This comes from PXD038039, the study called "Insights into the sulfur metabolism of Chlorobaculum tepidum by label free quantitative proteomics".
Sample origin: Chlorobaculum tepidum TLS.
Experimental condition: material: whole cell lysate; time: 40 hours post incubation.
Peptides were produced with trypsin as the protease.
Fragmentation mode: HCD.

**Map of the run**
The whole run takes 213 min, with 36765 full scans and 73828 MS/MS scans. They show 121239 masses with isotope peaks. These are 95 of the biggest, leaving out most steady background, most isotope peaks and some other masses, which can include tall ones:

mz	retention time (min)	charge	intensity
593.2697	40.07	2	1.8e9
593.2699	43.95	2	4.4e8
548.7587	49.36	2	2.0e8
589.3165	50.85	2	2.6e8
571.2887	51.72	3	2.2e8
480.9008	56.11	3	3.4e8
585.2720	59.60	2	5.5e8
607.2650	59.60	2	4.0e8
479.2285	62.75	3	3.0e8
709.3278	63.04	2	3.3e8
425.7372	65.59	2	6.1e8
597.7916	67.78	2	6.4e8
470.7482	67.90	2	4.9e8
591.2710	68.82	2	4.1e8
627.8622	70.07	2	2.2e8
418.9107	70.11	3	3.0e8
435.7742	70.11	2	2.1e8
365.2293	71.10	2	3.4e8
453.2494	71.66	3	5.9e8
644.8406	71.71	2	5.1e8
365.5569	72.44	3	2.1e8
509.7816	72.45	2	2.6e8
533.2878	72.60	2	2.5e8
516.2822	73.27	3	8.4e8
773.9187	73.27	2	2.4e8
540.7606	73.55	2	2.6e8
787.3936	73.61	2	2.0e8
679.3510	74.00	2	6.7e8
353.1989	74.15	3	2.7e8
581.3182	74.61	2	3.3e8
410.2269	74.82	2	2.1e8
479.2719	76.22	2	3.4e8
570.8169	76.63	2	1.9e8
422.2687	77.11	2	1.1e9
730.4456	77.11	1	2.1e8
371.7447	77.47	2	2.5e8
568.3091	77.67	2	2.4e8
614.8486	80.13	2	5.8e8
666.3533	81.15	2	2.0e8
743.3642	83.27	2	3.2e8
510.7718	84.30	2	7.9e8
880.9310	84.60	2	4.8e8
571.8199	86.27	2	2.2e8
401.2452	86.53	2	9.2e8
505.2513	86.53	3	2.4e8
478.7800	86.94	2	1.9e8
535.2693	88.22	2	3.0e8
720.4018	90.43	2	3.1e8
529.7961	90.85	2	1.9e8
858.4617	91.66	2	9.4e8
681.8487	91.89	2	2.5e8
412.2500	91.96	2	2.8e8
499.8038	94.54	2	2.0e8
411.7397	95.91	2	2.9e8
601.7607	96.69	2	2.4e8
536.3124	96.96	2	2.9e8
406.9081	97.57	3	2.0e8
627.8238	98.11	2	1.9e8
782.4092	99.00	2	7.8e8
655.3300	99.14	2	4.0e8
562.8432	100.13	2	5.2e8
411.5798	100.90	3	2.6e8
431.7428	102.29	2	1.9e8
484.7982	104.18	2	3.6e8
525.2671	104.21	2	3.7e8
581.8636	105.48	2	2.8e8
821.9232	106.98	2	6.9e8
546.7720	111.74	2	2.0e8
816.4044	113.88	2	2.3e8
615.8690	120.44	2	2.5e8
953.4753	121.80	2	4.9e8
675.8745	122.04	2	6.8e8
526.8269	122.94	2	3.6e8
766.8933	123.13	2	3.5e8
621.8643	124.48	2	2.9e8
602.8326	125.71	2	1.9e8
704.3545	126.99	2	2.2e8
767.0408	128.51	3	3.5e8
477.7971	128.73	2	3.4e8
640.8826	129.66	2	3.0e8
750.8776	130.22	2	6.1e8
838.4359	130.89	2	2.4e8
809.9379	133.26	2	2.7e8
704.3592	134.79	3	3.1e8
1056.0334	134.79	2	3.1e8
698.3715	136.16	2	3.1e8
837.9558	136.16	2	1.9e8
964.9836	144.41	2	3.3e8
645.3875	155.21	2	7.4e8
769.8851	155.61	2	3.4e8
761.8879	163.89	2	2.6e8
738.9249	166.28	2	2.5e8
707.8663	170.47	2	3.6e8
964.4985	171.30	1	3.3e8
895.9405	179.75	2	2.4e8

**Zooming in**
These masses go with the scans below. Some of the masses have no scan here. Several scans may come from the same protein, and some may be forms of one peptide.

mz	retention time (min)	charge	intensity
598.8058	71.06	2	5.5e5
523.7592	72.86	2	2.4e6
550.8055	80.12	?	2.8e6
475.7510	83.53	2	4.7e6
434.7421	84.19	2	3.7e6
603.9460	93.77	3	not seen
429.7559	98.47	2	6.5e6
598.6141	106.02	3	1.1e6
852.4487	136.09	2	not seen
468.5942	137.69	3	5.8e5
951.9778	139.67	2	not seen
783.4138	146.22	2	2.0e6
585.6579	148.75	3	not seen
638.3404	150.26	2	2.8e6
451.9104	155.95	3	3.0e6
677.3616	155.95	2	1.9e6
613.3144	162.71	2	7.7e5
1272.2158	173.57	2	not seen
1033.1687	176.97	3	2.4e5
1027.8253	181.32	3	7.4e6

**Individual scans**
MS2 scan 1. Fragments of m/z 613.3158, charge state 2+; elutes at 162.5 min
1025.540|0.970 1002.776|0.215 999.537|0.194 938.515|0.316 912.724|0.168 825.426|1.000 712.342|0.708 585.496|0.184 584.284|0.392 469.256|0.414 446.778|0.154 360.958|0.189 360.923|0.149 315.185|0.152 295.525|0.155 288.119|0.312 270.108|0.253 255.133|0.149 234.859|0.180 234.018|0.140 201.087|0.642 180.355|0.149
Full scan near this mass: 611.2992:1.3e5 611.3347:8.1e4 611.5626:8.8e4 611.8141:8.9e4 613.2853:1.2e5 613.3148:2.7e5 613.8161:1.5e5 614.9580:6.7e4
Ion assignments:
201.09,b2
270.11,b3-H2O
288.12,b3
469.26,y3
584.28,y4
712.34,y5
825.43,y6
938.52,y7
1025.54,y8
Candidates, best first:
- AESLLQDFFR 99%
Source protein: tRNA-specific adenosine deaminase (tadA, Q8KFE6)

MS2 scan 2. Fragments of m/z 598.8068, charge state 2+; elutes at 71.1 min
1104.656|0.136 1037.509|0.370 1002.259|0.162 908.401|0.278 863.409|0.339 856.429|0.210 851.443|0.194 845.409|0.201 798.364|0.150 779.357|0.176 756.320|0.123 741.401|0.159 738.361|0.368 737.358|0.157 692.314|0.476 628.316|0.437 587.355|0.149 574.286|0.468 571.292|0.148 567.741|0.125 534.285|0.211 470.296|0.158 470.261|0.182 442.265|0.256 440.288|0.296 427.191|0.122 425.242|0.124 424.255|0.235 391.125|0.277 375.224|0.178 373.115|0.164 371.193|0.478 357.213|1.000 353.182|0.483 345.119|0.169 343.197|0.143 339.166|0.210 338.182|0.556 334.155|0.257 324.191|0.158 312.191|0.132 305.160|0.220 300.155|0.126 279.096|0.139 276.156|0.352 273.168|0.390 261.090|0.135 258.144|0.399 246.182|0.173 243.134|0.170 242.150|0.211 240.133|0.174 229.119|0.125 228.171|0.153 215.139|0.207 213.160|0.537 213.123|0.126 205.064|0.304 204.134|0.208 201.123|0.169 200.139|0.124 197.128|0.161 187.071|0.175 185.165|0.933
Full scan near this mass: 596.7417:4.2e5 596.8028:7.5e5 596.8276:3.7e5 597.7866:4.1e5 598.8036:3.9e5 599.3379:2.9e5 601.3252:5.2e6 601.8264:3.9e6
Ion assignments: none made
Candidates, best first: no peptide assigned

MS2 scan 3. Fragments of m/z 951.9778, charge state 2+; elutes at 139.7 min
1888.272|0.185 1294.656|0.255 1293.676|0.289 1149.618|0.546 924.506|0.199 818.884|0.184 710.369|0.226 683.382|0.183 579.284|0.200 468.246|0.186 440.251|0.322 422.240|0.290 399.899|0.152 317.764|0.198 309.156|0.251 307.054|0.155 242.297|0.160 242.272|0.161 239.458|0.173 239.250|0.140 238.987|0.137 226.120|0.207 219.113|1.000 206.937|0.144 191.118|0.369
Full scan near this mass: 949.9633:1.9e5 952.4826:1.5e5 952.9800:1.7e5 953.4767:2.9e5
Ion assignments:
191.12,a2
219.11,b2
226.12,PGA internal
440.25,PGATI internal
468.25,y4
579.28,y5-H2O
710.37,y6
924.51,y8
1149.62,y11
1293.68,y13
Candidates, best first:
- FAVEYGSPGATIIEYASK 90%
Source protein: Universal stress protein family (CT0106, Q8KG62)

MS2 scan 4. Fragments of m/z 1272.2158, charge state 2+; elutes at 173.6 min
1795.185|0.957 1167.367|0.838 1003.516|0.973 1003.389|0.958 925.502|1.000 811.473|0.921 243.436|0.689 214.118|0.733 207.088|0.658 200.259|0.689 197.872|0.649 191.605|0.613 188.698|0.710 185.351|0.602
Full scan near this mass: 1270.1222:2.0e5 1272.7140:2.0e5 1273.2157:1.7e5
Ion assignments:
811.47,b8
925.50,y9
Candidates, best first:
- SLGINVNLAPVVDLNVNPSNPVIGK 60%
Source protein: Glycosyl hydrolase, family 3 (CT0090, Q8KG78), if the peptide is right

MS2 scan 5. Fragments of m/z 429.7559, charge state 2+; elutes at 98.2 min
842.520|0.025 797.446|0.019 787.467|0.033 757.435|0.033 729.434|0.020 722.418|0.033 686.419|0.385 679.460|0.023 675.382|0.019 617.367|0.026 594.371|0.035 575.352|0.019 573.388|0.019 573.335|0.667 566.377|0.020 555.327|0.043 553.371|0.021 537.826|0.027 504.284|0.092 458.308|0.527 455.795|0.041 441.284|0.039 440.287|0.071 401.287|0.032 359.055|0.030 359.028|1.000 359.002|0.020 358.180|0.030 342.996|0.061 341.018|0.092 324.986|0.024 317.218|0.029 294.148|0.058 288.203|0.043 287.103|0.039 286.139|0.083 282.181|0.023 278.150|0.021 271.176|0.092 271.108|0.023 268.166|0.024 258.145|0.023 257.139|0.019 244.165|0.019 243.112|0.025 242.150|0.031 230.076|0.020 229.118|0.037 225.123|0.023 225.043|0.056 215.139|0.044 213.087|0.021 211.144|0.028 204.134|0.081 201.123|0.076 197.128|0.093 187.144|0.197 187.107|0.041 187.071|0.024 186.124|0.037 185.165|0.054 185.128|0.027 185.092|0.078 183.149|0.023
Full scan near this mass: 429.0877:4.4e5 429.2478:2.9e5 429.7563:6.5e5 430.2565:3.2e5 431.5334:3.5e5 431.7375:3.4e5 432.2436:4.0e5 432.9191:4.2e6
Ion assignments:
268.17,b3-H2O
271.18,y2-NH3
286.14,IDG internal
288.20,y2
401.29,y3
441.28,y4-NH3
458.31,y4
555.33,y5-H2O
573.34,y5
686.42,y6
787.47,y7
Candidates, best first:
- ATIDGLLR 99%
Source protein: Glycosyl hydrolase, family 3 (CT0090, Q8KG78)

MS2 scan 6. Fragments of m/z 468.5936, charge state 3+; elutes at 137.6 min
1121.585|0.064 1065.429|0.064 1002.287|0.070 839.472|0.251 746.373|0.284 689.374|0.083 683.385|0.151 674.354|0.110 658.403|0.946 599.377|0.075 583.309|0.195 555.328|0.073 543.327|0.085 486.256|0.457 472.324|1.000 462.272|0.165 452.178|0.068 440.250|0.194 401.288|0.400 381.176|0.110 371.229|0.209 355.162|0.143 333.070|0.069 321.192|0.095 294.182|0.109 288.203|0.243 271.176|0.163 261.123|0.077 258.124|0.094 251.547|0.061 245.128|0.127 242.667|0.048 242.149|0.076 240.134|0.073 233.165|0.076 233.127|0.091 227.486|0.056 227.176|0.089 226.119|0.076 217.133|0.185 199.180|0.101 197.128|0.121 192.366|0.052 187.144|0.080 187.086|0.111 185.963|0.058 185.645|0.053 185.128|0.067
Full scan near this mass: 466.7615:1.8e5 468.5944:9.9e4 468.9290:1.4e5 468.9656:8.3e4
Ion assignments:
185.13,AL internal
199.18,LI-CO internal
227.18,LI internal
233.13,PY-CO internal
240.13,b2-H2O
258.12,WA internal
261.12,PY internal
271.18,y2-NH3
288.20,y2
321.19,y5-NH3²⁺
371.23,b3
401.29,y3
472.32,y4
486.26,b4
583.31,b5
658.40,y5
746.37,b6
Candidates, best first:
- KELDPYWALIR 99%
Source protein: Glycosyl hydrolase, family 3 (CT0090, Q8KG78)

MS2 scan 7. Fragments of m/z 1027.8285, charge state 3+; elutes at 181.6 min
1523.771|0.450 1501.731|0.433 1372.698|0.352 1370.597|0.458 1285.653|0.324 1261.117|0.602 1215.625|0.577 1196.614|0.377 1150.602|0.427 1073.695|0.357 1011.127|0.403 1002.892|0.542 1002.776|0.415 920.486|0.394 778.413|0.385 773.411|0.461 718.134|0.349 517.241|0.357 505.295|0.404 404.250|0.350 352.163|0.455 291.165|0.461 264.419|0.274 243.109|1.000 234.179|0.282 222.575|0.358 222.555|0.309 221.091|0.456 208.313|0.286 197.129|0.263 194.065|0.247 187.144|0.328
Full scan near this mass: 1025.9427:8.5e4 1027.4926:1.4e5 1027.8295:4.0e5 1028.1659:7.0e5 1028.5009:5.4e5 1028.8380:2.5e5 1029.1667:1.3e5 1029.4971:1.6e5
Ion assignments:
221.09,b2
291.17,y3
404.25,y4
505.30,y5
778.41,y8
1150.60,y12
1523.77,y15
Candidates, best first:
- GYNQVETLSDATAHAEMIALTSAMATIGSK 60%
Source protein: tRNA-specific adenosine deaminase (tadA, Q8KFE6), if the peptide is right
Likely interfering peptide: GENIIHGSDSAENAAIESAFFFAAEEVVR [z=3] - y7 773.41, y8 920.49, y11 1285.65, y13 1501.73

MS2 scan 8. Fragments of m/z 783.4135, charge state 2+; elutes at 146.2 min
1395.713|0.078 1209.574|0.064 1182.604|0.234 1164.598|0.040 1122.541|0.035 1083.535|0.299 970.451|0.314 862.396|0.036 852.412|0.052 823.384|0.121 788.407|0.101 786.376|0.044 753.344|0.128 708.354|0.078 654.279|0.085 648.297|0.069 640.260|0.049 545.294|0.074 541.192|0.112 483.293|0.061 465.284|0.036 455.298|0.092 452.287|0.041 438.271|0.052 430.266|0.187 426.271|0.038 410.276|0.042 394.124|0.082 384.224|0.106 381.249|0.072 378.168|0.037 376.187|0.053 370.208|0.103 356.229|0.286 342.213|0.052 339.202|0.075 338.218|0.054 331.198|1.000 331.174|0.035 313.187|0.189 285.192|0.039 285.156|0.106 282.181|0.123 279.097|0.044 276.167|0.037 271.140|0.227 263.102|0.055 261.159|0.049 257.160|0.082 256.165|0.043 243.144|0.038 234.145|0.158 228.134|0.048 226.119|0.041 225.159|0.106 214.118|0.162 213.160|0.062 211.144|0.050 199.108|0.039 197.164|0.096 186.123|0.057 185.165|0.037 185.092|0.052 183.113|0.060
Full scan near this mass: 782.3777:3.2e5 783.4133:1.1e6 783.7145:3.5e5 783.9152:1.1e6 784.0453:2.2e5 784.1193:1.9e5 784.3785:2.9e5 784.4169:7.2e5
Ion assignments:
185.09,PS internal
185.17,VL-CO internal
213.16,VL internal
214.12,GGV internal
228.13,b3
234.15,y2
256.17,GVV internal
257.16,a4
261.16,LF internal
263.10,FD internal
279.10,DY internal
285.16,b4
313.19,y3-H2O
331.20,y3
356.23,a5
376.19,LFD internal
378.17,YDV internal
384.22,b5
394.12,DYD internal
430.27,y4
455.30,a6
465.28,b6-H2O
483.29,b6
541.19,FDYD internal
545.29,y5
708.35,y6
823.38,y7
970.45,y8
1083.54,y9
1164.60,y10-H2O
1182.60,y10
1395.71,y13
Candidates, best first:
- GIGGVVLFDYDVPSK 99%
Source protein: Glycosyl hydrolase, family 3 (CT0090, Q8KG78)
Likely interfering peptide: EPYLGFGPAAHSFLVDGDAETR [z=3] - y2 276.17, y6 648.30, y8 862.40, y10 1122.54, y11 1209.57

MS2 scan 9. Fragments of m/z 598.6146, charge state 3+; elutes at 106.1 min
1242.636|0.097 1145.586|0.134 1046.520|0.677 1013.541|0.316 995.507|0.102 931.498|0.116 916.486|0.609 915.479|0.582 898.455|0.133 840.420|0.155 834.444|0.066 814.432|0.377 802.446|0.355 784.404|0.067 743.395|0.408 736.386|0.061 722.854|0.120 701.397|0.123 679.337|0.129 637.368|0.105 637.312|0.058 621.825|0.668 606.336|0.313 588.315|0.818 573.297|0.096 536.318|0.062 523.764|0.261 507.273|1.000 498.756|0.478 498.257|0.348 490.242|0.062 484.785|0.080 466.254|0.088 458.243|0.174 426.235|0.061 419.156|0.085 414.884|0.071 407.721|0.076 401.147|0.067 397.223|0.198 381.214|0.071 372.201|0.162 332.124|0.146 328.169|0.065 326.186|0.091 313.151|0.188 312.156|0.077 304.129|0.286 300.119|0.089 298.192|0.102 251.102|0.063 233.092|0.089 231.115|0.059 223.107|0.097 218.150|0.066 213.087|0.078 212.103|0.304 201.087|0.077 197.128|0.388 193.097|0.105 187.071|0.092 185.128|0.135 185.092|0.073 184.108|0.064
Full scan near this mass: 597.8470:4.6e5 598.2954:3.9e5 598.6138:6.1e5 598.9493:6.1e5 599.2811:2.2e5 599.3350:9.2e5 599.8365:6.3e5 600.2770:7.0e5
Ion assignments:
185.09,DP-CO internal
187.07,b2
197.13,PV internal
213.09,DP internal
223.11,YS-CO internal
231.12,VM internal
233.09,YS-H2O internal
251.10,YS internal
300.12,SDP internal
312.16,DPV internal
328.17,PVM internal
332.12,b3-H2O
372.20,y6²⁺
407.72,y7²⁺
419.16,b4-H2O
458.24,y8²⁺
490.24,y4-NH3
507.27,y4
523.76,y9²⁺
573.30,y10²⁺
606.34,y5
621.83,y11²⁺
637.31,PVMTAH internal
679.34,y12²⁺
722.85,y13²⁺
743.40,y6
814.43,y7
898.46,y8-NH3
915.48,y8
1046.52,y9
1145.59,y10
1242.64,y11
Candidates, best first:
- EGYSDPVMTAHVFNAR 99%
Source protein: Glycosyl hydrolase, family 3 (CT0090, Q8KG78)
Likely interfering peptide: LAPNTLPSWAK [z=2] - b2 185.13, y2 218.15, y5 588.32, y6 701.40, y7 802.45, y8 916.49, y9 1013.54

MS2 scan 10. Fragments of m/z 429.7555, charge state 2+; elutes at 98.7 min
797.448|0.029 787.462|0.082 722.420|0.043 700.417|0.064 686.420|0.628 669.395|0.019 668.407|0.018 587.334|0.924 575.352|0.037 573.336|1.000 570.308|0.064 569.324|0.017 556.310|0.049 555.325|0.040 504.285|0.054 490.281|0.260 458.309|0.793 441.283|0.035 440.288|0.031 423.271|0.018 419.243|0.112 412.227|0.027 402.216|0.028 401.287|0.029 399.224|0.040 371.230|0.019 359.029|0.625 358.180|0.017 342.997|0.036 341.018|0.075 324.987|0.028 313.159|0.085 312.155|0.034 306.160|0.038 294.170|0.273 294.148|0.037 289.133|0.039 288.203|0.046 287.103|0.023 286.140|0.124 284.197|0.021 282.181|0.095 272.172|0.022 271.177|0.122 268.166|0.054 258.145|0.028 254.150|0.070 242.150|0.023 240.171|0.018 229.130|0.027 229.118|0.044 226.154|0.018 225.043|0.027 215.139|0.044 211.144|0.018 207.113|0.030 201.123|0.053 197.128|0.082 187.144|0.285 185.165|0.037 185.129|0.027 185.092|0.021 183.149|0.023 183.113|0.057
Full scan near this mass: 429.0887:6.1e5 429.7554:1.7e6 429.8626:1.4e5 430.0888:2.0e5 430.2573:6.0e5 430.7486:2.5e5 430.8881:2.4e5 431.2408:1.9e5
The same precursor as scan 5. The peaks in common include scan 5's y2, y3, y4, y5, y6 and y7.
Ion assignments:
187.14,TI-CO internal
197.13,TI-H2O internal
201.12,ID-CO internal
215.14,TI internal
229.12,ID internal
268.17,b3-H2O
271.18,y2-NH3
284.20,GLL internal
286.14,IDG internal
288.20,y2
399.22,IDGL internal
401.29,y3
441.28,y4-NH3
458.31,y4
555.33,y5-H2O
556.31,y5-NH3
573.34,y5
668.41,y6-H2O
669.40,y6-NH3
686.42,y6
787.46,y7
Candidates, best first:
- ATIDGLLR 99%
Source protein: Glycosyl hydrolase, family 3 (CT0090, Q8KG78)
Likely interfering peptide: ASLPALMR [z=2] - y2 306.16, y3 419.24, y4 490.28, y5 587.33, y6 700.42

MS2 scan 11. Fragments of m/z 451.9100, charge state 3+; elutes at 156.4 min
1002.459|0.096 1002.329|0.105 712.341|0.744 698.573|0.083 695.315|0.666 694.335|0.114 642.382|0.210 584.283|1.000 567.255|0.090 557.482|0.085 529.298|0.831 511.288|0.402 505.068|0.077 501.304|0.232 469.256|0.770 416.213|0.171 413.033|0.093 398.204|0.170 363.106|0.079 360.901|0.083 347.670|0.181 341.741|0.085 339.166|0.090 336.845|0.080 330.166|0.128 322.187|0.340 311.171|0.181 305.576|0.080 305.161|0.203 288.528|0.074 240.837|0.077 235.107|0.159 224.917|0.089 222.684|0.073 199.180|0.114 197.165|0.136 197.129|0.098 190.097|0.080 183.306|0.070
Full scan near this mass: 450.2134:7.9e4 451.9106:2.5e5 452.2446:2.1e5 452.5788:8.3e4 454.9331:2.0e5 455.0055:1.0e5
Against scan 1, the neutral mass is about 128.09 Da heavier. Shared peaks include that scan's y3, y4 and y5. Moved by the same mass: that scan's b3 to 416.21 (b4 here).
Ion assignments:
305.16,y2-NH3
311.17,b3-H2O
322.19,y2
330.17,ESL internal
347.67,y5-H2O²⁺
398.20,b4-H2O
416.21,b4
469.26,y3
501.30,a5
511.29,b5-H2O
529.30,b5
567.26,y4-NH3
584.28,y4
642.38,b6
694.34,y5-H2O
695.32,y5-NH3
712.34,y5
Candidates, best first:
- KAESLLQDFFR 99%
Source protein: tRNA-specific adenosine deaminase (tadA, Q8KFE6)

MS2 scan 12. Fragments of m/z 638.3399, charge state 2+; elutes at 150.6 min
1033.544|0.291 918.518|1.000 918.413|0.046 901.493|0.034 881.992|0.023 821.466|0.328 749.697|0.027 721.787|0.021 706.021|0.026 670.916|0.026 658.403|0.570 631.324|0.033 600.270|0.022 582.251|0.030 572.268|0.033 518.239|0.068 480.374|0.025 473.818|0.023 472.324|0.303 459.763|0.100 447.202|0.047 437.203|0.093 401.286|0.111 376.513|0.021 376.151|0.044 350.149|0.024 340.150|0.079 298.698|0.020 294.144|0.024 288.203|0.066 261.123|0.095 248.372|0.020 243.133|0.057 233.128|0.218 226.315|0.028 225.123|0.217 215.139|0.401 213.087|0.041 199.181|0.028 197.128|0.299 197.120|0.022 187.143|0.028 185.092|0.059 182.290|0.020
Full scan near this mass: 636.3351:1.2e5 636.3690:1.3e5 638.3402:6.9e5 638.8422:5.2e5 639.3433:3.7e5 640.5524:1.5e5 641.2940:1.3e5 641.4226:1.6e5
Relative to scan 6, this peptide measures about 128.09 Da lighter. Shared peaks include scan 6's y2, y3, y4 and y5. Shifted by that mass: that scan's b3 to 243.13 (b2 here).
Ion assignments:
185.09,DP-CO internal
213.09,DP internal
215.14,a2
225.12,b2-H2O
233.13,PY-CO internal
243.13,b2
261.12,PY internal
288.20,y2
340.15,b3-H2O
350.15,YW internal
376.15,DPY internal
401.29,y3
437.20,b4-H2O
447.20,PYW internal
459.76,y7²⁺
472.32,y4
518.24,PYWA internal
600.27,b5-H2O
631.32,PYWAL internal
658.40,y5
821.47,y6
901.49,y7-NH3
918.52,y7
1033.54,y8
Candidates, best first:
- ELDPYWALIR 99%
Source protein: Glycosyl hydrolase, family 3 (CT0090, Q8KG78)

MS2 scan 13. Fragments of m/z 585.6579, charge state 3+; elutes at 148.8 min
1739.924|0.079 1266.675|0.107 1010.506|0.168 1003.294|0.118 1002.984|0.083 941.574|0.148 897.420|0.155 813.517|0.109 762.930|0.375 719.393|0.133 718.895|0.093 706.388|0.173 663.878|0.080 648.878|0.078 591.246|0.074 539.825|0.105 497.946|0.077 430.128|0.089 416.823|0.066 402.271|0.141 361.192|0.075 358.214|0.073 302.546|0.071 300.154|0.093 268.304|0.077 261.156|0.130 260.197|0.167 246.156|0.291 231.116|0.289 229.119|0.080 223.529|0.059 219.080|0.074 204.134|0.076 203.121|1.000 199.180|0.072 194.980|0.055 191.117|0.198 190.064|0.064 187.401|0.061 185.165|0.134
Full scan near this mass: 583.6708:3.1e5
Ion assignments:
203.12,a2
229.12,ID internal
231.12,b2
260.20,y2
300.15,IDA internal
402.27,y4
539.83,y10²⁺
648.88,y12²⁺
706.39,y13²⁺
762.93,y14²⁺
813.52,y8
941.57,y9
Candidates, best first:
- MVIDAFHQQGIIAALK 99%
Source protein: Glycosyl hydrolase, family 3 (CT0090, Q8KG78)

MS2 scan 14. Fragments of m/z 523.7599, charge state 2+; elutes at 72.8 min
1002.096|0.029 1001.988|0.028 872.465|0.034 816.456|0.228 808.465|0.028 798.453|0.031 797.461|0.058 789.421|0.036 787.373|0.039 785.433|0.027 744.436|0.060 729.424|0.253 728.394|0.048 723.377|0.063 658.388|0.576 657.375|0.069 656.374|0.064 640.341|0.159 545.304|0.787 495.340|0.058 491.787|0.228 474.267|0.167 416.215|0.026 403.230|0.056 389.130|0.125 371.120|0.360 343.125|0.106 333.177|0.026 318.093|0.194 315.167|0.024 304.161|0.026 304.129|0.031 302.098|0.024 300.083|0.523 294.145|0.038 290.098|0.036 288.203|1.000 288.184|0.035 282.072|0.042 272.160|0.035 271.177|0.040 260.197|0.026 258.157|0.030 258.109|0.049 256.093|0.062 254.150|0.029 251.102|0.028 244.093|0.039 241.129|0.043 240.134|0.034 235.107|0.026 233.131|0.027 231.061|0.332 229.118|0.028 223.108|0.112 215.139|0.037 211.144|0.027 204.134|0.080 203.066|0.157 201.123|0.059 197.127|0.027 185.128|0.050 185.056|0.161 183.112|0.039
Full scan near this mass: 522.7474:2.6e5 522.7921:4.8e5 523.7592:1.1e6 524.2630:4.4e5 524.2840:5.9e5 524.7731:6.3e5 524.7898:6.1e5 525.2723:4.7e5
Ion assignments:
185.13,AI internal
201.12,DI-CO internal
203.07,a2
229.12,DI internal
231.06,b2
254.15,SAI-H2O internal
258.11,AAD internal
271.18,y2-NH3
272.16,SAI internal
288.20,y2
290.10,a3
300.08,b3-H2O
318.09,b3
371.12,b4-H2O
389.13,b4
403.23,y3
474.27,y4
545.30,y5
658.39,y6
729.42,y7
798.45,y8-H2O
816.46,y8
Candidates, best first:
- DDSAIAADIR 99%
Source protein: Glycosyl hydrolase, family 3 (CT0090, Q8KG78)

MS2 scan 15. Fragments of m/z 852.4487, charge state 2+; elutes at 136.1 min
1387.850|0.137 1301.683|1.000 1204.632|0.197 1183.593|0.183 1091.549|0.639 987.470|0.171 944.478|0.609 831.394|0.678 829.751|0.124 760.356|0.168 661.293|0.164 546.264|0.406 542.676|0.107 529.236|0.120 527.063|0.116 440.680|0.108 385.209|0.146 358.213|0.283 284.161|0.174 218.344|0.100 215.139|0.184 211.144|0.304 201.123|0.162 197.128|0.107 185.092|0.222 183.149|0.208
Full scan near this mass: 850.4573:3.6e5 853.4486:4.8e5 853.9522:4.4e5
Ion assignments:
183.15,PL-CO internal
201.12,b2
211.14,PL internal
284.16,b3-H2O
358.21,PLF internal
385.21,b4-H2O
529.24,y5-NH3
546.26,y5
661.29,y6
760.36,y7
831.39,y8
944.48,y9
1091.55,y10
1204.63,y11
1301.68,y12
Candidates, best first:
- LSTTPLFIAVDQEGGR 99%
Source protein: Glycosyl hydrolase, family 3 (CT0090, Q8KG78)

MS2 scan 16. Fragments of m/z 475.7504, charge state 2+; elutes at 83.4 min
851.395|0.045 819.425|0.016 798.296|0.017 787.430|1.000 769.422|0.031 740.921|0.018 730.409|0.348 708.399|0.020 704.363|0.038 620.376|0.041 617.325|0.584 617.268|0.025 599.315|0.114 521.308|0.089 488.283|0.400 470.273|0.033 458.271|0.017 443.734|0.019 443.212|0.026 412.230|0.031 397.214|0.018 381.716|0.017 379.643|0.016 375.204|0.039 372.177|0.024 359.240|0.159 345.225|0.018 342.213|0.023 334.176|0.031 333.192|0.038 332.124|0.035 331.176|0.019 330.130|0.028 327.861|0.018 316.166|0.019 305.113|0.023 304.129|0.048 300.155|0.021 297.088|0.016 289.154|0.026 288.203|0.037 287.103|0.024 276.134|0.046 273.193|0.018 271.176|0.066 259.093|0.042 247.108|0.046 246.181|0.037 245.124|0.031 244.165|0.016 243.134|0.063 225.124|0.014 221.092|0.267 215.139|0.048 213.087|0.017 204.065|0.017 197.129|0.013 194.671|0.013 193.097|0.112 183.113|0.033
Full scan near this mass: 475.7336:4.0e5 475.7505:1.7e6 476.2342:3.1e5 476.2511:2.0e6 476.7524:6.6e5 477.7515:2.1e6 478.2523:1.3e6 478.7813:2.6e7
Ion assignments:
193.10,a2
215.14,LE-CO internal
221.09,b2
225.12,LE-H2O internal
243.13,LE internal
259.09,EE internal
271.18,y2-NH3
288.20,y2
300.16,GLE internal
316.17,b3-H2O
330.13,EEA internal
334.18,b3
342.21,y3-NH3
359.24,y3
372.18,LEE internal
443.21,LEEA internal
470.27,y4-H2O
488.28,y4
599.32,y5-H2O
617.33,y5
730.41,y6
769.42,y7-H2O
787.43,y7
Candidates, best first:
- YGLEEAIR 99%
Source protein: Glycosyl hydrolase, family 3 (CT0090, Q8KG78)

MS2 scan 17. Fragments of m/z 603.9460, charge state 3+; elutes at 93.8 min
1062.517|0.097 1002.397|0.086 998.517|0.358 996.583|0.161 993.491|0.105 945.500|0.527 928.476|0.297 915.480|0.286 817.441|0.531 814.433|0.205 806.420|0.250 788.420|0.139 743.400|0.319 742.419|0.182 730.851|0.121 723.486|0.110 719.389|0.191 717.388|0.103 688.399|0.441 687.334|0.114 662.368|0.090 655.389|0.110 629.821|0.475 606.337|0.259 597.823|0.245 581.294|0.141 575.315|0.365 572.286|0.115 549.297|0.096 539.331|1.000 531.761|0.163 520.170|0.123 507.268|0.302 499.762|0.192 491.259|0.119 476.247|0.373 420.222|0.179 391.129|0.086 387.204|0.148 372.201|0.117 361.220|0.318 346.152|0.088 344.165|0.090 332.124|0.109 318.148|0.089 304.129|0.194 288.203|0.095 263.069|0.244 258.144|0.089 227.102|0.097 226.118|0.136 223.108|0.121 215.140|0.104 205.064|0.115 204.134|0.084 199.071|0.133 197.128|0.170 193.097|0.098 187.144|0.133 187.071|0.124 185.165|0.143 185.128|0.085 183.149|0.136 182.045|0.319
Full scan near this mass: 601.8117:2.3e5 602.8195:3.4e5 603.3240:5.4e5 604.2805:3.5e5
Against scan 9, the neutral mass is about 15.99 Da heavier. Shared peaks include that scan's b2, y4, y5, y6, y6²⁺, y7 and y8. Moved by the same mass, divided by the ion's charge: that scan's y9 to 1062.52, y9²⁺ to 531.76, y10²⁺ to 581.29, y11²⁺ to 629.82, y12²⁺ to 687.33.
Ion assignments:
187.07,b2
332.12,b3-H2O
344.17,PVM[Oxidation] internal
372.20,y6²⁺
499.76,y9-CH4SO²⁺
507.27,y4
531.76,y9²⁺
549.30,y10-CH4SO²⁺
572.29,y10-H2O²⁺
581.29,y10²⁺
597.82,y11-CH4SO²⁺
606.34,y5
629.82,y11²⁺
687.33,y12²⁺
730.85,y13²⁺
743.40,y6
814.43,y7
915.48,y8
998.52,y9-CH4SO
1062.52,y9
Candidates, best first:
- EGYSDPVM[Oxidation]TAHVFNAR 99%
Source protein: Glycosyl hydrolase, family 3 (CT0090, Q8KG78)
Likely interfering peptide: DM[Oxidation]QELVDSVR [z=2] - b2 263.07, y3 361.22, b3 391.13, y4 476.25, b4 520.17, y5 575.32, y6 688.40, y7 817.44, y8 945.50

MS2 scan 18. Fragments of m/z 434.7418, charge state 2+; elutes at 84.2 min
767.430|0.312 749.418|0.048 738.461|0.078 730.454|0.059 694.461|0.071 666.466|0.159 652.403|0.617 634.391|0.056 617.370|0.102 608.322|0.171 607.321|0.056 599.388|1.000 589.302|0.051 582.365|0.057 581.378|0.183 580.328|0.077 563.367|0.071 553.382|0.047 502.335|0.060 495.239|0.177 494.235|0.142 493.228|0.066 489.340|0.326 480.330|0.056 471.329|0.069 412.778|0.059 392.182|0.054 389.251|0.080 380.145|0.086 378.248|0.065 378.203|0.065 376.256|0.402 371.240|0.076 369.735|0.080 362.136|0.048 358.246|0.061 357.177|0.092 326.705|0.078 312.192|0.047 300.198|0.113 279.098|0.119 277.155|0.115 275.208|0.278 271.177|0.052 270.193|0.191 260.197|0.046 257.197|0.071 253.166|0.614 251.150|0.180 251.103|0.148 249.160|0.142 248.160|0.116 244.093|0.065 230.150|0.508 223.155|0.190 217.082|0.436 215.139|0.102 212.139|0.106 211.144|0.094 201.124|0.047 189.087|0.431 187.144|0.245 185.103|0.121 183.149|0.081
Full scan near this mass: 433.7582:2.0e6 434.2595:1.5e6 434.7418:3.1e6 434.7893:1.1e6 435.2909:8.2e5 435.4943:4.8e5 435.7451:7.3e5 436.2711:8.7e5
Ion assignments: none made
Candidates, best first: no peptide assigned

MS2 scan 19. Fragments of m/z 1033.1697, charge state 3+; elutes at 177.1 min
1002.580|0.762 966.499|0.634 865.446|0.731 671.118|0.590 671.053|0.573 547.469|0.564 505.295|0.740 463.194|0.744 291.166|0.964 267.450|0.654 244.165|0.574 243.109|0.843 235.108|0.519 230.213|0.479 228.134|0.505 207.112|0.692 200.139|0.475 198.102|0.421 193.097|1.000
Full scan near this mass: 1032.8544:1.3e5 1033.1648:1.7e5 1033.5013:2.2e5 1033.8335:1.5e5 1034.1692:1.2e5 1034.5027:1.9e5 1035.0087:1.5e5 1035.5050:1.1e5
Ion assignments:
193.10,a2
291.17,y3
463.19,b4
505.30,y5
865.45,y9
966.50,y10
Candidates, best first:
- GYNQVETLSDATAHAEM[Oxidation]IALTSAMATIGSK 60%
Source protein: tRNA-specific adenosine deaminase (tadA, Q8KFE6), if the peptide is right

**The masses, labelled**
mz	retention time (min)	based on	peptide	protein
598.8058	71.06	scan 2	not assigned	-
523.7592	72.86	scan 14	DDSAIAADIR	Glycosyl hydrolase, family 3 (Q8KG78)
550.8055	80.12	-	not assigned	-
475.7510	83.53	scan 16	YGLEEAIR	Glycosyl hydrolase, family 3 (Q8KG78)
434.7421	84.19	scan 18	not assigned	-
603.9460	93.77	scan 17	EGYSDPVM[Oxidation]TAHVFNAR	Glycosyl hydrolase, family 3 (Q8KG78)
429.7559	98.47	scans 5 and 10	ATIDGLLR	Glycosyl hydrolase, family 3 (Q8KG78)
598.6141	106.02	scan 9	EGYSDPVMTAHVFNAR	Glycosyl hydrolase, family 3 (Q8KG78)
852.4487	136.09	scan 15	LSTTPLFIAVDQEGGR	Glycosyl hydrolase, family 3 (Q8KG78)
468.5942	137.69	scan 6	KELDPYWALIR	Glycosyl hydrolase, family 3 (Q8KG78)
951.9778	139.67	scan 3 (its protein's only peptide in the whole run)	FAVEYGSPGATIIEYASK	Universal stress protein family (Q8KG62) (rests on one peptide)
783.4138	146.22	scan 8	GIGGVVLFDYDVPSK	Glycosyl hydrolase, family 3 (Q8KG78)
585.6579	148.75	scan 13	MVIDAFHQQGIIAALK	Glycosyl hydrolase, family 3 (Q8KG78)
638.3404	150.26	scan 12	ELDPYWALIR	Glycosyl hydrolase, family 3 (Q8KG78)
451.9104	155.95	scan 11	KAESLLQDFFR	tadA
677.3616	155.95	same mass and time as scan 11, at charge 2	KAESLLQDFFR	tadA
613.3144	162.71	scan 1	AESLLQDFFR	tadA
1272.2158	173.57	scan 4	SLGINVNLAPVVDLNVNPSNPVIGK (uncertain)	Glycosyl hydrolase, family 3 (Q8KG78), if the peptide is right
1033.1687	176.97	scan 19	GYNQVETLSDATAHAEM[Oxidation]IALTSAMATIGSK (uncertain)	tadA, if the peptide is right
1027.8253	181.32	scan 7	GYNQVETLSDATAHAEMIALTSAMATIGSK (uncertain)	tadA, if the peptide is right

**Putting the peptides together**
- Scans 1 and 11: 2 peptides of tRNA-specific adenosine deaminase (tadA, Q8KFE6). These scans cover residues 137-147 of its 152 residues. Scans 7 and 19 may belong here too.
- Scans 5, 6, 8, 9, 10, 12, 13, 14, 15, 16 and 17: 9 peptides of Glycosyl hydrolase, family 3 (CT0090, Q8KG78). These scans cover residues 47-56, 59-73, 95-110, 193-208, 234-260, 272-279 and 302-309 of its 372 residues. Scan 4 may belong here too.